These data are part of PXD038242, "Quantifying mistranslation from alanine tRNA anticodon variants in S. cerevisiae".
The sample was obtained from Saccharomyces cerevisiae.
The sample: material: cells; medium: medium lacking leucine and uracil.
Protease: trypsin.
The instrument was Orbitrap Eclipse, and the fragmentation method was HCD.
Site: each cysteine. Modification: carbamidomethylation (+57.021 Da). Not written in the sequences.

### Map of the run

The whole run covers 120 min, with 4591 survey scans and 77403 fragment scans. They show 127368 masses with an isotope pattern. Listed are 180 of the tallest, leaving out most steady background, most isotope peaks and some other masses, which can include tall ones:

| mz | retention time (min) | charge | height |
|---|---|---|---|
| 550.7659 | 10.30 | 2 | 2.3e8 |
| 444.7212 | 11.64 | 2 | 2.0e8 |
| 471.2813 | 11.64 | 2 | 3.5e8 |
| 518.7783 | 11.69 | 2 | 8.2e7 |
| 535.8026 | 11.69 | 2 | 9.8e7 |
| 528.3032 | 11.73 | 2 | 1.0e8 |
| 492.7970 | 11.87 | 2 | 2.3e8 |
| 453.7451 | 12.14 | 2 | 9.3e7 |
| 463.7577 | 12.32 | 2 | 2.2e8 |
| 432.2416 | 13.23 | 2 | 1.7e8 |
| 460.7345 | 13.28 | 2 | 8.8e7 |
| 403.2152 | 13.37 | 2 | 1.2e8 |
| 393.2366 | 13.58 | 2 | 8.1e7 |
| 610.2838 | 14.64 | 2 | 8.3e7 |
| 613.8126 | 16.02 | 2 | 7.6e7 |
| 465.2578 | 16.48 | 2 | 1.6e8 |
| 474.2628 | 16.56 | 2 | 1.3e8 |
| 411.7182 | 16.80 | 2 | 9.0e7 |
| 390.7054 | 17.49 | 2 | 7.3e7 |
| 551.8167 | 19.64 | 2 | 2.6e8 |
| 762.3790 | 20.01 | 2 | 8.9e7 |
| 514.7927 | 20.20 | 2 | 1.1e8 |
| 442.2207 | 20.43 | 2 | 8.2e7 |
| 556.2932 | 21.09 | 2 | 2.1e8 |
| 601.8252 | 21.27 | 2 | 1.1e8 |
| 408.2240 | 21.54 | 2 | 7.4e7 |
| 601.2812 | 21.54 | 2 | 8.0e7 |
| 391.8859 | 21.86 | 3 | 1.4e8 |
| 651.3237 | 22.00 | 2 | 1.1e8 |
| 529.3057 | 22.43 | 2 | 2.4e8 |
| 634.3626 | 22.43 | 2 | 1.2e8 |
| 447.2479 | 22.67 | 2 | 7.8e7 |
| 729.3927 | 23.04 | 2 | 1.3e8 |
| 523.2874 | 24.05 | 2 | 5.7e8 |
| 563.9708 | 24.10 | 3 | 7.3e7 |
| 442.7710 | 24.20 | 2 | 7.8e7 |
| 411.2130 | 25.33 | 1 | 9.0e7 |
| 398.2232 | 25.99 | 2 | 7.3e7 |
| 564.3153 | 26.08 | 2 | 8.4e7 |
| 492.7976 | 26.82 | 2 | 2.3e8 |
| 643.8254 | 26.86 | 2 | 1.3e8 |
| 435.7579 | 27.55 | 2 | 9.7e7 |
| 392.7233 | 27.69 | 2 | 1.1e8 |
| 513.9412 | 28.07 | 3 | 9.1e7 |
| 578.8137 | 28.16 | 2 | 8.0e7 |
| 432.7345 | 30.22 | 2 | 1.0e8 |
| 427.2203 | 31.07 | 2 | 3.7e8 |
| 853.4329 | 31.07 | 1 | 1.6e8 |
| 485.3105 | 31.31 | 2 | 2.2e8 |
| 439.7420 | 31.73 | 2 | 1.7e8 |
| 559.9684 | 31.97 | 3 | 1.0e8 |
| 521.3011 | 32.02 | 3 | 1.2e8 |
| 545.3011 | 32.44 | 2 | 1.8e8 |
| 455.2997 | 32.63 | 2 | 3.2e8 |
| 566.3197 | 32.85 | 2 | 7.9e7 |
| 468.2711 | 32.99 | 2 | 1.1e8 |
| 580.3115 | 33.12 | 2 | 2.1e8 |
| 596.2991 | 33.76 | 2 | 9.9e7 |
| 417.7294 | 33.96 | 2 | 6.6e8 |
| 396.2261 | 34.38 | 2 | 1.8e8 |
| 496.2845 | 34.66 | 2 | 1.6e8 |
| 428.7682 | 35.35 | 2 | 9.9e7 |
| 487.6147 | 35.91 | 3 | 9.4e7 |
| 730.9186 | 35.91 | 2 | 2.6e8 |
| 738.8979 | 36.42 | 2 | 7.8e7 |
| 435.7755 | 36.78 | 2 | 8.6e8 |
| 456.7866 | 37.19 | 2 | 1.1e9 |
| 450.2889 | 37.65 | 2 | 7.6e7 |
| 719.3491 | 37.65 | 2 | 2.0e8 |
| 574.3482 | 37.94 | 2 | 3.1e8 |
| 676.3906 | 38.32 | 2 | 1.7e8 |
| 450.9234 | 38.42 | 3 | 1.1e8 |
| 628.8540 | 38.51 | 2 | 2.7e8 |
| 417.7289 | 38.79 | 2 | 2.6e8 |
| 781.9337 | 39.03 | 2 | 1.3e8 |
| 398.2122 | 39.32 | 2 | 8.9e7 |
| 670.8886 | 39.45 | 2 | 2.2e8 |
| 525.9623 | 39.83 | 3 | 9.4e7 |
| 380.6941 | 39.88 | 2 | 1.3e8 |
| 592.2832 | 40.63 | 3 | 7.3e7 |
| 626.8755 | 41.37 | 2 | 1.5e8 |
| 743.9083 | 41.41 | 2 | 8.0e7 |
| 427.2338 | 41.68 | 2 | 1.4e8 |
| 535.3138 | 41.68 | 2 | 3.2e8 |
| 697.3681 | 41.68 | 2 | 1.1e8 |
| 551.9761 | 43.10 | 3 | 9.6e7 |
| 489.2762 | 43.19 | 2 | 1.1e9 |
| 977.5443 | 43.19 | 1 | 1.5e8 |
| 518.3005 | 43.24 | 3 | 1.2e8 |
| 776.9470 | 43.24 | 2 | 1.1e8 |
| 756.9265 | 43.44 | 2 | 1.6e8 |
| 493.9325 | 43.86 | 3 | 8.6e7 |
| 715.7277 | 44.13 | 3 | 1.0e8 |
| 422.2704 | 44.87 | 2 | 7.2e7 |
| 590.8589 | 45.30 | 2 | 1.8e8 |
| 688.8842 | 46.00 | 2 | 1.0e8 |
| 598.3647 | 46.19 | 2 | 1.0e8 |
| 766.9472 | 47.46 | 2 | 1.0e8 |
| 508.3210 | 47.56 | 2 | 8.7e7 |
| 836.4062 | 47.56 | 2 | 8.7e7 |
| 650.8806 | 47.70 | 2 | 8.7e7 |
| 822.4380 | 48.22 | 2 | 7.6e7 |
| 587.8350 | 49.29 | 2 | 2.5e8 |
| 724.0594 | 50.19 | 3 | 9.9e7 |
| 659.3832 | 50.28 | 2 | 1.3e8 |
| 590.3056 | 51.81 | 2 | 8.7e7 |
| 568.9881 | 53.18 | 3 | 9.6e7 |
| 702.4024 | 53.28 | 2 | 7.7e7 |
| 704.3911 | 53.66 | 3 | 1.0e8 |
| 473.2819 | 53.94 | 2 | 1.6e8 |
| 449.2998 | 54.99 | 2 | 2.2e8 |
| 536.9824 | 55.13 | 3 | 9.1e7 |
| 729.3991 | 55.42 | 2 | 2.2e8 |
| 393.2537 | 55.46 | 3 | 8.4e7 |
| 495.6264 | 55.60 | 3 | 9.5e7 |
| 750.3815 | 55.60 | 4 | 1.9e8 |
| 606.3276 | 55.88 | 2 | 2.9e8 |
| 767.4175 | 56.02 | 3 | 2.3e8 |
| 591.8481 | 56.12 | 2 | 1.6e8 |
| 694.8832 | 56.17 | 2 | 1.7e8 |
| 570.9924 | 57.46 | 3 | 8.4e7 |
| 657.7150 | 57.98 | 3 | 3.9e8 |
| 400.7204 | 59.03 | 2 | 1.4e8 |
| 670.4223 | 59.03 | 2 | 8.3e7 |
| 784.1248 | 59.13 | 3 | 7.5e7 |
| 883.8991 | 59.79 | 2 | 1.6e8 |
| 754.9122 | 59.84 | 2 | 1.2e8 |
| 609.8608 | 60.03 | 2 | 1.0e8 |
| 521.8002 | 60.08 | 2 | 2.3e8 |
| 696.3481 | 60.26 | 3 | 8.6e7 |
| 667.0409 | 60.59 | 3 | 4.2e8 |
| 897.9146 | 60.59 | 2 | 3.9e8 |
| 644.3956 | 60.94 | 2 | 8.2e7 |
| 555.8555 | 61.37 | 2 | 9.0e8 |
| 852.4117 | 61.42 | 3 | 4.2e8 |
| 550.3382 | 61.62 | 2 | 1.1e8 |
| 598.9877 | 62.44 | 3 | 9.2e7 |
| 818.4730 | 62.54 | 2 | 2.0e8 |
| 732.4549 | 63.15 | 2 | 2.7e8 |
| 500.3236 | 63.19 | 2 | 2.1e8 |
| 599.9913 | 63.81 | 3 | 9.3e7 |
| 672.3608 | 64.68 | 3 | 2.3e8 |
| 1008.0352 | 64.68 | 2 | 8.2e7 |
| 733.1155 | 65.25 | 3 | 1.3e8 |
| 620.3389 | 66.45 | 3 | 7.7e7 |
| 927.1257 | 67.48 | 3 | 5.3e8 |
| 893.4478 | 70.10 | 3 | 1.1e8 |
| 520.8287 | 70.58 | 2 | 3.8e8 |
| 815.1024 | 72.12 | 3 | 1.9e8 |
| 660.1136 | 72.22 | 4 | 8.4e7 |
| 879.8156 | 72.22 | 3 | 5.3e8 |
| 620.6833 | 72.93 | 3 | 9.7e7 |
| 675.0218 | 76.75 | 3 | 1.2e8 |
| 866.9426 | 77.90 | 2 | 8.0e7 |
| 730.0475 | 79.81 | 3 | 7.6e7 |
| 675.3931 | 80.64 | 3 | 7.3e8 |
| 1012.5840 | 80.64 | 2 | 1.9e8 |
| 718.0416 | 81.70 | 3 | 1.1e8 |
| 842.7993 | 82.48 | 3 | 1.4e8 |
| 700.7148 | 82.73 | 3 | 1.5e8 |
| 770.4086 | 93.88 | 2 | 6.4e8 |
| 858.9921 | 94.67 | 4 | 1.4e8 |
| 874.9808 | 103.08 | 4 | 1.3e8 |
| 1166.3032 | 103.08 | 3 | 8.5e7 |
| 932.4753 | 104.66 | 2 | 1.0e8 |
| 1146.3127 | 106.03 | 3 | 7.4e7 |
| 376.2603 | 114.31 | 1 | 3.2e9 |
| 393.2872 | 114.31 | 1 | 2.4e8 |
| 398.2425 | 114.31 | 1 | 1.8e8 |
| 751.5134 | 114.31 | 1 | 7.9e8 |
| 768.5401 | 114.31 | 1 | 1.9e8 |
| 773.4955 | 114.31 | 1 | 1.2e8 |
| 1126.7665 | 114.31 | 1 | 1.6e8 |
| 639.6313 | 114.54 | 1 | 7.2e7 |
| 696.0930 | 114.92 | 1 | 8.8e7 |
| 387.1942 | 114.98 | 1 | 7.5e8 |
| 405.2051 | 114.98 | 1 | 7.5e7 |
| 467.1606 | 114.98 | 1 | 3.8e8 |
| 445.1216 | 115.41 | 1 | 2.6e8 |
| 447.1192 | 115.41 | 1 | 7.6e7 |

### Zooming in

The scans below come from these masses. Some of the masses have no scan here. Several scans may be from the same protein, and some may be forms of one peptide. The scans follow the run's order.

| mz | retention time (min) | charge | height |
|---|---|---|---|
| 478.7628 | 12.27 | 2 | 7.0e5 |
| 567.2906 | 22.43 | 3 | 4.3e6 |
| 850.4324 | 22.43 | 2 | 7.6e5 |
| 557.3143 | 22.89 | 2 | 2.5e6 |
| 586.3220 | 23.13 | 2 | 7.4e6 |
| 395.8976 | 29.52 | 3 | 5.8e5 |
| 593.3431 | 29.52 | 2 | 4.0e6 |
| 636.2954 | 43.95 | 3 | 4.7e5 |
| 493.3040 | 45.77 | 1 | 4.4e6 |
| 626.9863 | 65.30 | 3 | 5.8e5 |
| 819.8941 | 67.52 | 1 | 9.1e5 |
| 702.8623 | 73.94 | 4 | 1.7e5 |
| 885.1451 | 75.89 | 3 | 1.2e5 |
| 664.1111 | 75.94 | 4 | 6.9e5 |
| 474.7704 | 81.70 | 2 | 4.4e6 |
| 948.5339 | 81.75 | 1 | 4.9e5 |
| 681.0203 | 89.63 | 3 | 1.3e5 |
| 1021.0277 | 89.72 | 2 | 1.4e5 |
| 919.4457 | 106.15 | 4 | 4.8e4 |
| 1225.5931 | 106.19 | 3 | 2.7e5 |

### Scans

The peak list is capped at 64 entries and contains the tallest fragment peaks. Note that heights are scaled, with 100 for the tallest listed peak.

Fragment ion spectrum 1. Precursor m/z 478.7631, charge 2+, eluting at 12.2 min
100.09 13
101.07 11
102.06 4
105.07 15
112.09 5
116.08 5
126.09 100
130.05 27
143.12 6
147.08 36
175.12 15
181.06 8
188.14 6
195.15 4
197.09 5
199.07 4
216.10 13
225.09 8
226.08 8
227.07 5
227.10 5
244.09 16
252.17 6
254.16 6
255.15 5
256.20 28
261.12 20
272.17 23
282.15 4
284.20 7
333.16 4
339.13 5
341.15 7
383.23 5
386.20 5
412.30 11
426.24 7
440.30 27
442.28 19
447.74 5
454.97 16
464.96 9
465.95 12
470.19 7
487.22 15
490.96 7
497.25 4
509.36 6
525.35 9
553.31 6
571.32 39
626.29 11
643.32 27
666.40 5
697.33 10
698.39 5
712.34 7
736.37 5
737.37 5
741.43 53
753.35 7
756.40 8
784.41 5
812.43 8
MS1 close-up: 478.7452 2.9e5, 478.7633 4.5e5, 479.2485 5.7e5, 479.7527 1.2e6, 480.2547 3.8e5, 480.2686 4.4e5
What it could be:
1. SQK[+42.0106]EK[+42.0106]PR (90%)
Source protein: m7GpppN-mRNA hydrolase (DCP2, P53550)
What each peak is:
126.09: K(ac)-NH3 immonium
741.43: y5
571.32: y4
272.17: y2
442.28: y3
175.12: y1
216.10: b2
101.07: Q immonium
426.24: y6-H2O(2+)
143.12: K(ac) immonium
254.16: y2-H2O
553.31: y4-H2O
112.09: R-NH3 immonium
386.20: b3
255.15: y2-NH3
199.07: b2-NH3
102.06: E immonium

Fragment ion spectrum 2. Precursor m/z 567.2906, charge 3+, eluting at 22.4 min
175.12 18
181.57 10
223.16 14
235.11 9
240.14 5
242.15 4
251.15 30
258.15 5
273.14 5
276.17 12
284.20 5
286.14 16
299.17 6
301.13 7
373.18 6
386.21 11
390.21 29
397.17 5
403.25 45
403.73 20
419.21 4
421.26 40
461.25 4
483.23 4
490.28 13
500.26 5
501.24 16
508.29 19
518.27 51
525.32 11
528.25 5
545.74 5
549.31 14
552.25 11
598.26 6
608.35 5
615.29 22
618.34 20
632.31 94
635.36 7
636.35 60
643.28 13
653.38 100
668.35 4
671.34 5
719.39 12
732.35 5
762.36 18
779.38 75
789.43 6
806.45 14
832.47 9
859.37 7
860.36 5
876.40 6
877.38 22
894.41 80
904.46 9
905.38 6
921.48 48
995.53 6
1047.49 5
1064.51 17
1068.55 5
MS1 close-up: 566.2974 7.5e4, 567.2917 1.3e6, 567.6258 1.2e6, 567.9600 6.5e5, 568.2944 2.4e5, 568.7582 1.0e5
What it could be:
1. HLK[+42.0106]SQK[+42.0106]DFNQNTR (90%)
Source protein: 5'-3' exoribonuclease 1 (XRN1, P22147)
What each peak is:
632.31: y5
894.41: y7
779.38: y6
636.35: b5
518.27: y4
921.48: b7
403.25: b3-H2O
421.26: b3
251.15: b2
390.21: y3
877.38: y7-NH3
615.29: y5-NH3
403.73: b6(2+)
618.34: b5-H2O
508.29: b4
762.36: y6-NH3
175.12: y1
1064.51: y8
286.14: int. K[+42.0106]D
501.24: y4-NH3
223.16: a2
806.45: b6
490.28: b4-H2O
276.17: y2
386.21: int. K[+42.0106]SQ
904.46: b7-NH3
373.18: y3-NH3
876.40: y7-H2O
789.43: b6-NH3
299.17: int. QK[+42.0106]
1047.49: y8-NH3
500.26: y4-H2O
258.15: int. K[+42.0106]S
240.14: int. K[+42.0106]S-H2O
284.20: int. LK[+42.0106]
608.35: a5
1068.55: b8
461.25: b7(2+)

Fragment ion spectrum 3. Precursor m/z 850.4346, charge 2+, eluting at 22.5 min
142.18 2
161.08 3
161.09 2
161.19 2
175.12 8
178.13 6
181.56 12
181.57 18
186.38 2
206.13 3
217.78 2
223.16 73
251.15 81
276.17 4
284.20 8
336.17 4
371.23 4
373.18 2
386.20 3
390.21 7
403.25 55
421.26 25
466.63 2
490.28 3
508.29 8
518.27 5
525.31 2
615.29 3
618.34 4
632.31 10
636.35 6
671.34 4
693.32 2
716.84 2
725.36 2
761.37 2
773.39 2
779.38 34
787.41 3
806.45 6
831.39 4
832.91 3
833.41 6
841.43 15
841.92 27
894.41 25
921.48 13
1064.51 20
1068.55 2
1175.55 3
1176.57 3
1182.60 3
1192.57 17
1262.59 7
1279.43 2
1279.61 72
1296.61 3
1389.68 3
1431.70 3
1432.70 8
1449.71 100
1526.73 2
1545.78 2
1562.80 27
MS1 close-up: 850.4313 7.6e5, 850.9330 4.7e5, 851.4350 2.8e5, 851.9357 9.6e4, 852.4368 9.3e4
The same neutral mass as scan 2, at another charge and at about the same time. Recurring here: that scan's y1, y2, y3, y4, y5, y6, y7 and y8.
What it could be:
1. HLK[+42.0106]SQK[+42.0106]DFNQNTR (90%)
Source protein: 5'-3' exoribonuclease 1 (XRN1, P22147)
What each peak is:
1449.71: y11
251.15: b2
223.16: a2
1279.61: y10
403.25: b3-H2O
779.38: y6
841.92: precursor-NH3(2+)
1562.80: y12
894.41: y7
421.26: b3
1064.51: y8
1192.57: y9
841.43: precursor-H2O(2+)
921.48: b7
632.31: y5
175.12: y1
284.20: int. LK[+42.0106]
508.29: b4
1432.70: y11-NH3
1262.59: y10-NH3
390.21: y3
806.45: b6
636.35: b5
518.27: y4
371.23: int. LK[+42.0106]S
276.17: y2
618.34: b5-H2O
386.20: int. K[+42.0106]SQ
615.29: y5-NH3
490.28: b4-H2O
1182.60: b9
1175.55: y9-NH3
1431.70: y11-H2O
1068.55: b8
716.84: y11-NH3(2+)
725.36: y11(2+)
761.37: y6-H2O
1545.78: y12-NH3
773.39: y12-NH3(2+)
373.18: y3-NH3

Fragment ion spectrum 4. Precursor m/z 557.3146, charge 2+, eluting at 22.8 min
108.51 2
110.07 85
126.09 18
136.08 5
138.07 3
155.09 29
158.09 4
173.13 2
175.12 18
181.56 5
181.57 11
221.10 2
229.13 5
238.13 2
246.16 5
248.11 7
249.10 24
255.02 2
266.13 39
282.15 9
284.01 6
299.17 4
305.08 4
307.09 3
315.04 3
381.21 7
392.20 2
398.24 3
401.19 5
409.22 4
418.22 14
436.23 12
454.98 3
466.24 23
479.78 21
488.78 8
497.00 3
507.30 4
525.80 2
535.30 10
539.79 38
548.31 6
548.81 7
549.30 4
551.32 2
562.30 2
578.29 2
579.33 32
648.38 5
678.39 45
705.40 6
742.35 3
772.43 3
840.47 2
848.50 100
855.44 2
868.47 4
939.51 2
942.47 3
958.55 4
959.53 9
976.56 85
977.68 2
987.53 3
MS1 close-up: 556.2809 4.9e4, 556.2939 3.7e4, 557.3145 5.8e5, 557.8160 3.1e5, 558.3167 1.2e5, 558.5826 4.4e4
What it could be:
1. HQK[+42.0106]VLGYAR (99%)
Source protein: 5'-3' exoribonuclease 1 (XRN1, P22147)
What each peak is:
848.50: y7
110.07: H immonium
976.56: y8
678.39: y6
266.13: b2
579.33: y5
249.10: b2-NH3
466.24: y4
126.09: K(ac)-NH3 immonium
175.12: y1
418.22: b3-H2O
436.23: b3
535.30: b4
959.53: y8-NH3
488.78: y8(2+)
248.11: b2-H2O
548.81: precursor-H2O(2+)+i
548.31: precursor-H2O(2+)
705.40: b6
229.13: y2-NH3
246.16: y2
648.38: b5
136.08: Y immonium
299.17: int. QK[+42.0106]
868.47: b7
158.09: y1-NH3
409.22: y3
507.30: a4
398.24: int. QK[+42.0106]V
939.51: b8
392.20: y3-NH3
562.30: y5-NH3
840.47: a7
238.13: a2

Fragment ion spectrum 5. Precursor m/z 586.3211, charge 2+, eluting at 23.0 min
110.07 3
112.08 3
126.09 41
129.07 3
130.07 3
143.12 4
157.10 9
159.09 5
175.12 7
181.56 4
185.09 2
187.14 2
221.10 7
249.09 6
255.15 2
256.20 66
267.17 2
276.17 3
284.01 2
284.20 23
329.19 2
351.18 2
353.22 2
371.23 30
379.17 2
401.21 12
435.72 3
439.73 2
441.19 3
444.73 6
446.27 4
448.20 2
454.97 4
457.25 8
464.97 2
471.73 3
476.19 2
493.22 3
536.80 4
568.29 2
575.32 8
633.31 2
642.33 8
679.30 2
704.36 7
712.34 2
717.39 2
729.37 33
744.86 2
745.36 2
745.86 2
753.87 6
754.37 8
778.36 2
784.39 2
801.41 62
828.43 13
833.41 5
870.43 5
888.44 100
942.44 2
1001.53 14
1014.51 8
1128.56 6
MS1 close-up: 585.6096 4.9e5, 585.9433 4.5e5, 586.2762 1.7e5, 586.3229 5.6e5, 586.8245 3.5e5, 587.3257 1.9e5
What it could be:
1. K[+42.0106]LSPEEK[+42.0106]TR (90%)
Source protein: 5'-3' exoribonuclease 1 (XRN1, P22147)
What each peak is:
888.44: y7
256.20: a2
801.41: y6
126.09: K(ac)-NH3 immonium
371.23: b3
284.20: b2
1001.53: y8
401.21: y6(2+)
157.10: int. SP-CO
575.32: y4
704.36: y5
175.12: y1
444.73: y7(2+)
870.43: y7-H2O
446.27: y3
143.12: a1
435.72: y7-H2O(2+)
276.17: y2
353.22: b3-H2O
185.09: int. SP
267.17: b2-NH3
784.39: y6-NH3

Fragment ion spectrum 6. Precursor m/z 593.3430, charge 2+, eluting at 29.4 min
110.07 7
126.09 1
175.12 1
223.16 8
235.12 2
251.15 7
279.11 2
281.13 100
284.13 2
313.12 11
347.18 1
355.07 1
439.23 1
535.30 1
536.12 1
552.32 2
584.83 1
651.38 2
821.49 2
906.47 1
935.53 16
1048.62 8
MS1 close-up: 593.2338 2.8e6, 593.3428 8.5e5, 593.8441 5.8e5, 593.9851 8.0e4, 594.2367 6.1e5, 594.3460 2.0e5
What it could be:
1. HLNK[+42.0106]VIYTR (99%)
Source protein: 5'-3' exoribonuclease 1 (XRN1, P22147)
What each peak is:
935.53: y7
223.16: a2
1048.62: y8
251.15: b2
110.07: H immonium
821.49: y6
651.38: y5
552.32: y4
175.12: y1
439.23: y3
584.83: precursor-NH3(2+)
347.18: b3-H2O
126.09: K(ac)-NH3 immonium
535.30: b4

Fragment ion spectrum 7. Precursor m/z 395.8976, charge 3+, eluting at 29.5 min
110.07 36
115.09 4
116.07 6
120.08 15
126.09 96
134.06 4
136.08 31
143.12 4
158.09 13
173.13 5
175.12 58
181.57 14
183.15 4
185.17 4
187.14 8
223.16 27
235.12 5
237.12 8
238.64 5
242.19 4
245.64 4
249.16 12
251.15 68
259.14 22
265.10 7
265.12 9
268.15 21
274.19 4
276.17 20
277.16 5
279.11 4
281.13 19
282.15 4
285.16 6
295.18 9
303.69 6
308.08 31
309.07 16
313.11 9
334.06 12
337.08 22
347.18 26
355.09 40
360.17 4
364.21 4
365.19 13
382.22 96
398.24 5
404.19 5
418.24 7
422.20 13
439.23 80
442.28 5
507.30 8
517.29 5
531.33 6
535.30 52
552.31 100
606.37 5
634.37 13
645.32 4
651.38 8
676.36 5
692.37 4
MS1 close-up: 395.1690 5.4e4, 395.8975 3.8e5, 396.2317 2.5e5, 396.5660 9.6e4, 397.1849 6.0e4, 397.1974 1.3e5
Same neutral mass as scan 6, at another charge and at about the same time. The peaks in common include that scan's b2, b4, y1, y3, y4 and y5.
What it could be:
1. HLNK[+42.0106]VIYTR (99%)
Source protein: 5'-3' exoribonuclease 1 (XRN1, P22147)
What each peak is:
552.31: y4
126.09: K(ac)-NH3 immonium
439.23: y3
251.15: b2
175.12: y1
535.30: b4
110.07: H immonium
136.08: Y immonium
223.16: a2
347.18: b3-H2O
259.14: y2-NH3
268.15: b4(2+)
276.17: y2
365.19: b3
634.37: b5
422.20: y3-NH3
158.09: y1-NH3
249.16: int. IY-CO
265.12: int. YT
237.12: int. YT-CO
651.38: y5
507.30: a4
285.16: int. NK[+42.0106]
277.16: int. IY
606.37: a5
517.29: b4-H2O
398.24: int. LNK[+42.0106]
143.12: K(ac) immonium

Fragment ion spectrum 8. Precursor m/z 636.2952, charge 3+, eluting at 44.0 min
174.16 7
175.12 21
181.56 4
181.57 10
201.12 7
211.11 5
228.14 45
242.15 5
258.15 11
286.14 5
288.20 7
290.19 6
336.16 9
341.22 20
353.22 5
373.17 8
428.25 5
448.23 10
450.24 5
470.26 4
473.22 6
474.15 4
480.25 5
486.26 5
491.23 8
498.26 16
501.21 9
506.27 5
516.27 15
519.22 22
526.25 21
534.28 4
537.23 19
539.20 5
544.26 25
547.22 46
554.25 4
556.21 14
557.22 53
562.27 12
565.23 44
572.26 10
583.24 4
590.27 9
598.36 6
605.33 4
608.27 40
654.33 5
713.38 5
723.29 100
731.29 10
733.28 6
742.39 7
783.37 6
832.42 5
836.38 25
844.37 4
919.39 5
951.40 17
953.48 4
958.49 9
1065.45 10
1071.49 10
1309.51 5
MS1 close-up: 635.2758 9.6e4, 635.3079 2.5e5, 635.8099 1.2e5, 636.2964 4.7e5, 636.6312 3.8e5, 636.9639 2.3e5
What it could be:
1. GK[+42.0106]ISK[+42.0106]DENDIDCCIR (75%)
2. [+42.0106]-GKISK[+42.0106]DENDIDCCIR (10%)
Too few site-determining ions to place the modification firmly.
Source protein: m7GpppN-mRNA hydrolase (DCP2, P53550)
What each peak is, assuming the first:
723.29: y5
228.14: b2
608.27: y4
836.38: y6
175.12: y1
341.22: b3
951.40: y7
1065.45: y8
1071.49: b9
448.23: y3
373.17: int. SK[+42.0106]D
288.20: y2
598.36: b5
1309.51: y10
428.25: b4
486.26: int. ISK[+42.0106]D
211.11: b2-NH3
713.38: b6
474.15: int. DEND

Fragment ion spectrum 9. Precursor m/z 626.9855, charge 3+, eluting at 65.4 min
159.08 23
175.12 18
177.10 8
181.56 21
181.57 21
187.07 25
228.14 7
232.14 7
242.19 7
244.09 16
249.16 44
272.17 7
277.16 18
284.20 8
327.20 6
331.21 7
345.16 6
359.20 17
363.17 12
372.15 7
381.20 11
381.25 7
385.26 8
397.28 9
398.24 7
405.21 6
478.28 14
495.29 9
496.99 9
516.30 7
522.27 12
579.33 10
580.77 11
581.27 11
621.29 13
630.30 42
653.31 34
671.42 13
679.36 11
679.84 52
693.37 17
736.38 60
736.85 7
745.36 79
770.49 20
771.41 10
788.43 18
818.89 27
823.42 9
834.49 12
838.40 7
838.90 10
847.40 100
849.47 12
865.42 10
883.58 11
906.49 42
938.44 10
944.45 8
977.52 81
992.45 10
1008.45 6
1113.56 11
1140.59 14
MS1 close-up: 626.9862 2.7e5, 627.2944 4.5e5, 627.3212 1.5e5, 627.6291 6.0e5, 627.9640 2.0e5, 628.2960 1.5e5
What it could be:
1. LPK[+42.0106]FNEK[+42.0106]DGLMYPSR (30%)
Source protein: UDP-N-acetylglucosamine--dolichyl-phosphate N-acetylglucosaminephosphotransferase (ALG7, P07286), if the peptide is right
What each peak is:
653.31: y5
175.12: y1
359.20: y3
522.27: y4
1113.56: b9
938.44: y8
771.41: b6
823.42: y7
381.25: b3

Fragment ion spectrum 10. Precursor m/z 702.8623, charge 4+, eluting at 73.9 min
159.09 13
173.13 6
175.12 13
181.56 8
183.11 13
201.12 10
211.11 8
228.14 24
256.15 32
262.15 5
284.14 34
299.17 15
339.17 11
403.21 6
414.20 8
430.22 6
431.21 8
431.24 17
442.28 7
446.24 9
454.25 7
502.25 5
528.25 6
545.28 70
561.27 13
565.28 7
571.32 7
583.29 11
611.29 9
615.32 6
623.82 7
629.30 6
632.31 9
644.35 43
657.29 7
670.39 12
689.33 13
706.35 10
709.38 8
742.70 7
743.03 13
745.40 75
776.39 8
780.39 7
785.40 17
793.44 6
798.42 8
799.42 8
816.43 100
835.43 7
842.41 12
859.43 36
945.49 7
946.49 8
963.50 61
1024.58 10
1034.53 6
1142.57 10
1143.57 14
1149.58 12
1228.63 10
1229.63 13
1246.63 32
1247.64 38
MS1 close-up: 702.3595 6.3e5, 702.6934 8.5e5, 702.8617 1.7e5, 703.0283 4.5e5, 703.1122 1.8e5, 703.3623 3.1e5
What it could be:
1. EVQIIFSGHEVPGEGEHK[+42.0106]IMNFIR (90%)
Source protein: 5'-3' exoribonuclease 1 (XRN1, P22147)
What each peak is:
785.40: y13(2+)
743.03: y19(3+)+i
175.12: y1
339.17: b3-H2O
201.12: a2
776.39: y13-H2O(2+)
211.11: b2-H2O
780.39: y20(3+)
742.70: y19(3+)
793.44: y6

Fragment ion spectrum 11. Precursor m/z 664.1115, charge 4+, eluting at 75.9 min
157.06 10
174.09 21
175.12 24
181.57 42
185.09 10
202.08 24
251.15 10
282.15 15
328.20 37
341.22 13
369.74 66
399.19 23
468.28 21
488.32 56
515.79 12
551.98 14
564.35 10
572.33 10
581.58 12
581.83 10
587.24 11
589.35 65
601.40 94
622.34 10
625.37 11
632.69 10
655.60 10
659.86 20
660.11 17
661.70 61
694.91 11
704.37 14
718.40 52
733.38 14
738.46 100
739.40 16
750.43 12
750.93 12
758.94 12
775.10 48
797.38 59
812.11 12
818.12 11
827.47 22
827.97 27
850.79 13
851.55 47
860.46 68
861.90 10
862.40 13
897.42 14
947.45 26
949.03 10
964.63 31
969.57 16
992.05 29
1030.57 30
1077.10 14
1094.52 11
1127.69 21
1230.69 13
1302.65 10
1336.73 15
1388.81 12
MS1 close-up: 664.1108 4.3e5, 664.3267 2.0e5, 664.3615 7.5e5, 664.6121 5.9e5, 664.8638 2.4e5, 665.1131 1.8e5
What it could be:
1. NSEK[+42.0106]K[+42.0106]SLEHQNFYLLHLSLLR (90%)
Source protein: 5'-3' exoribonuclease 1 (XRN1, P22147)
What each peak is:
738.46: y6
601.40: y5
369.74: y6(2+)
661.70: y16(3+)
488.32: y4
718.40: y17(3+)
775.10: y18(3+)
851.55: y7
964.63: y8
992.05: y16(2+)
827.97: y13(2+)+i
175.12: y1
202.08: b2
827.47: y13(2+)
174.09: a2
1127.69: y9
659.86: precursor-NH3(4+)
660.11: precursor-NH3(4+)+i
551.98: y13(3+)
1077.10: y17(2+)
341.22: int. K[+42.0106]K[+42.0106]
758.94: y12(2+)
1388.81: y11
750.93: y12-NH3(2+)+i
750.43: y12-NH3(2+)
581.58: y18(4+)
818.12: y19(3+)
694.91: y11(2+)
564.35: y9(2+)
632.69: y15(3+)
251.15: int. LH
581.83: y18(4+)+i

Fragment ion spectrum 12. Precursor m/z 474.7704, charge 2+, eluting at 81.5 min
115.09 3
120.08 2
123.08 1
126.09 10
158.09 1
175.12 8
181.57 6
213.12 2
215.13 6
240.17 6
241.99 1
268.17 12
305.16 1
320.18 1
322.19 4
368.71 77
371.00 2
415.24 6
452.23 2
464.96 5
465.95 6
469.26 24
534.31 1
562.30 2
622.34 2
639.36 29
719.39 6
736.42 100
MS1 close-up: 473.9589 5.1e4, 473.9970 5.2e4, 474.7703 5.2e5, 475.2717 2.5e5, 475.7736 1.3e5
What it could be:
1. [+42.0106]-GIPK[+42.0106]FFR (98%)
Source protein: 5'-3' exoribonuclease 1 (XRN1, P22147)
What each peak is:
736.42: y5
368.71: y5(2+)
639.36: y4
469.26: y3
268.17: int. PK[+42.0106]
126.09: K(ac)-NH3 immonium
175.12: y1
719.39: y5-NH3
415.24: int. PK[+42.0106]F
240.17: int. PK[+42.0106]-CO
322.19: y2
120.08: F immonium
213.12: b2
562.30: int. PK[+42.0106]FF
452.23: y3-NH3
622.34: y4-NH3
158.09: y1-NH3
320.18: y4(2+)
305.16: y2-NH3

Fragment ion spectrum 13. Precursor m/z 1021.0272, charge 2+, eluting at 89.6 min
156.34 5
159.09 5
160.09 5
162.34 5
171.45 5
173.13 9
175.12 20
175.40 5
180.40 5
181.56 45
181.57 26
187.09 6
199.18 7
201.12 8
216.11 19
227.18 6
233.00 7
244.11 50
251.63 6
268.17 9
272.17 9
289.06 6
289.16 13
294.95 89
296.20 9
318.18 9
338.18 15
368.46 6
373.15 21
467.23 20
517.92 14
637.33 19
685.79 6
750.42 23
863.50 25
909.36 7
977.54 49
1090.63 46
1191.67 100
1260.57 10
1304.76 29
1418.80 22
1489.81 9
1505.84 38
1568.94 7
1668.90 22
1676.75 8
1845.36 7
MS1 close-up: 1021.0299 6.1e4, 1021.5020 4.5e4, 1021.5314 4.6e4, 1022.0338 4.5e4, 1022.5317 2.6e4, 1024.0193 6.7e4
What it could be:
1. GWEYSNLTLNLLK[+42.0106]EYR (99%)
Source protein: 5'-3' exoribonuclease 1 (XRN1, P22147)
What each peak is:
1191.67: y9
244.11: b2
977.54: y7
1090.63: y8
1505.84: y12
1304.76: y10
863.50: y6
750.42: y5
1418.80: y11
1668.90: y13
373.15: b3
467.23: y3
175.12: y1
216.11: a2
637.33: y4
338.18: y2
199.18: int. LL-CO
227.18: int. LL
159.09: W immonium

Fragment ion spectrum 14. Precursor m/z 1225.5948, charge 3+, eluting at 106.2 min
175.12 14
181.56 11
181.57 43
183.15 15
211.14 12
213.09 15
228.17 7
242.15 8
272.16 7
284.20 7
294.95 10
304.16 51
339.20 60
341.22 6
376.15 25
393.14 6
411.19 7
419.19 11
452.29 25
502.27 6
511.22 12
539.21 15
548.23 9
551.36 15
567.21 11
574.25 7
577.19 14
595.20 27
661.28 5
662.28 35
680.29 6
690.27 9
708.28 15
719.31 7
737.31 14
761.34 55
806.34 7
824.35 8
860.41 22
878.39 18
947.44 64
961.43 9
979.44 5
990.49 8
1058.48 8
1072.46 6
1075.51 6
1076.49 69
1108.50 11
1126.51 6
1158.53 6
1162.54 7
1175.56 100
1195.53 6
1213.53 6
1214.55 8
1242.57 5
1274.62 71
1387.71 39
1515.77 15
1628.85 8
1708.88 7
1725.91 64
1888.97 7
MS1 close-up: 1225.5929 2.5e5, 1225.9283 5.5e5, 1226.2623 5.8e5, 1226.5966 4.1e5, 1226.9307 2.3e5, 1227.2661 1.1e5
What it could be:
1. DSDGGYIK[+42.0106]TFSPTPDYYPLQLVVESVVNEDER (99%)
Source protein: 5'-3' exoribonuclease 1 (XRN1, P22147)
What each peak is:
1175.56: y10
1274.62: y11
1076.49: y9
1725.91: y15
947.44: y8
339.20: int. PLQ
761.34: y6
304.16: y2
1387.71: y12
662.28: y5
595.20: b6
376.15: int. PDY
452.29: int. PLQL
860.41: y7
878.39: b8
551.36: int. PLQLV
183.15: int. PL-CO
708.28: b7
213.09: int. PD
539.21: int. PDYY
1515.77: y13
175.12: y1
577.19: b6-H2O
737.31: int. PTPDYY
211.14: int. PL
567.21: a6
419.19: y3
1108.50: b10-H2O
961.43: b9-H2O
690.27: b7-H2O
548.23: y4
1058.48: y9-H2O
1628.85: y14
242.15: int. LQ
1708.88: y15-NH3
272.16: int. K[+42.0106]T
574.25: int. PTPDY
1888.97: y16
411.19: int. PTPD
284.20: int. IK[+42.0106]
393.14: int. DGGY
680.29: a7
1213.53: b11
1195.53: b11-H2O
1075.51: y18-NH3(2+)
1126.51: b10
1158.53: y10-NH3
502.27: int. YPLQ
341.22: int. QLV
979.44: b9

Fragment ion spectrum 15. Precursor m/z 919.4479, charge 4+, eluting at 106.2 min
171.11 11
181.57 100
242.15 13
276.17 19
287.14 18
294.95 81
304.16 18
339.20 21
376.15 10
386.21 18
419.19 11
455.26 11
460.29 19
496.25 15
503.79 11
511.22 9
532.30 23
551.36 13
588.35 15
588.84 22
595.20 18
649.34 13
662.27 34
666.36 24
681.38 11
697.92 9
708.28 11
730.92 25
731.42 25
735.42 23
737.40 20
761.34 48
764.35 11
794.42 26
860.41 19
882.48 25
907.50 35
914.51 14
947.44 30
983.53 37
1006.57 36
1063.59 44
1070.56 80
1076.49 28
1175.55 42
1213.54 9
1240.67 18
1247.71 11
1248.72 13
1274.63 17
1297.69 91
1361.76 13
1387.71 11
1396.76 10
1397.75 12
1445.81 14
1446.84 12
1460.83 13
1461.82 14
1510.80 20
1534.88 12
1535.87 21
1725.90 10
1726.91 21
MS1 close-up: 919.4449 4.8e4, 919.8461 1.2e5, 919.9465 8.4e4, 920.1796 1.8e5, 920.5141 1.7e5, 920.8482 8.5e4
The same neutral mass as scan 14, at another charge and at about the same time. Shared peaks include scan 14's y6, y7, y8, y9, y10, y11, y12 and y15.
What it could be:
1. DSDGGYIK[+42.0106]TFSPTPDYYPLQLVVESVVNEDER (90%)
Source protein: 5'-3' exoribonuclease 1 (XRN1, P22147)
What each peak is:
761.34: y6
1175.55: y10
662.27: y5
947.44: y8
1076.49: y9
1726.91: y15+i
339.20: int. PLQ
860.41: y7
595.20: b6
304.16: y2
1274.63: y11
551.36: int. PLQLV
419.19: y3
1387.71: y12
708.28: b7
1725.90: y15
376.15: int. PDY
1213.54: b11

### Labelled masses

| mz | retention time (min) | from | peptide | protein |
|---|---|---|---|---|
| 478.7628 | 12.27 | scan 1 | SQK[+42.0106]EK[+42.0106]PR | DCP2 |
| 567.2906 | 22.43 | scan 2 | HLK[+42.0106]SQK[+42.0106]DFNQNTR | XRN1 |
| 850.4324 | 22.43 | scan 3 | HLK[+42.0106]SQK[+42.0106]DFNQNTR | XRN1 |
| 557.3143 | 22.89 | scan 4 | HQK[+42.0106]VLGYAR | XRN1 |
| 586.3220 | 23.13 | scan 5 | K[+42.0106]LSPEEK[+42.0106]TR | XRN1 |
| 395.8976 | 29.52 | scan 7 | HLNK[+42.0106]VIYTR | XRN1 |
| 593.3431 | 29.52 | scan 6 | HLNK[+42.0106]VIYTR | XRN1 |
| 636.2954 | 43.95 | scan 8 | GK[+42.0106]ISK[+42.0106]DENDIDCCIR (site uncertain) | DCP2 |
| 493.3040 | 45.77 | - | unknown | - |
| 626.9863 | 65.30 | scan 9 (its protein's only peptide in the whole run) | LPK[+42.0106]FNEK[+42.0106]DGLMYPSR (only a guess) | ALG7, if the peptide is right (rests on one peptide) |
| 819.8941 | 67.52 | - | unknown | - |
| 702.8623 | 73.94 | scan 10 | EVQIIFSGHEVPGEGEHK[+42.0106]IMNFIR | XRN1 |
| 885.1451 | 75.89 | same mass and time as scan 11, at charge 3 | NSEK[+42.0106]K[+42.0106]SLEHQNFYLLHLSLLR | XRN1 |
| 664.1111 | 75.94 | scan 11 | NSEK[+42.0106]K[+42.0106]SLEHQNFYLLHLSLLR | XRN1 |
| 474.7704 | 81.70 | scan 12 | [+42.0106]-GIPK[+42.0106]FFR | XRN1 |
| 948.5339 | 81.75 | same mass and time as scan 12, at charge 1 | [+42.0106]-GIPK[+42.0106]FFR | XRN1 |
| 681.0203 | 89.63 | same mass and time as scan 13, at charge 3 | GWEYSNLTLNLLK[+42.0106]EYR | XRN1 |
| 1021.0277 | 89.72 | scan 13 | GWEYSNLTLNLLK[+42.0106]EYR | XRN1 |
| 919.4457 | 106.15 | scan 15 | DSDGGYIK[+42.0106]TFSPTPDYYPLQLVVESVVNEDER | XRN1 |
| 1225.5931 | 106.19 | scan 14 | DSDGGYIK[+42.0106]TFSPTPDYYPLQLVVESVVNEDER | XRN1 |

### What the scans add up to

- Scans 1 and 8: 2 peptides of m7GpppN-mRNA hydrolase (DCP2, P53550). These scans cover residues 134-148 and 567-573 of its 970 residues.
- Scans 2, 3, 4, 5, 6, 7, 10, 11, 12, 13, 14 and 15: 9 peptides of 5'-3' exoribonuclease 1 (XRN1, P22147). These scans cover residues 2-8, 163-199, 234-254, 662-670, 789-797, 879-910, 1027-1035 and 1040-1055 of its 1528 residues.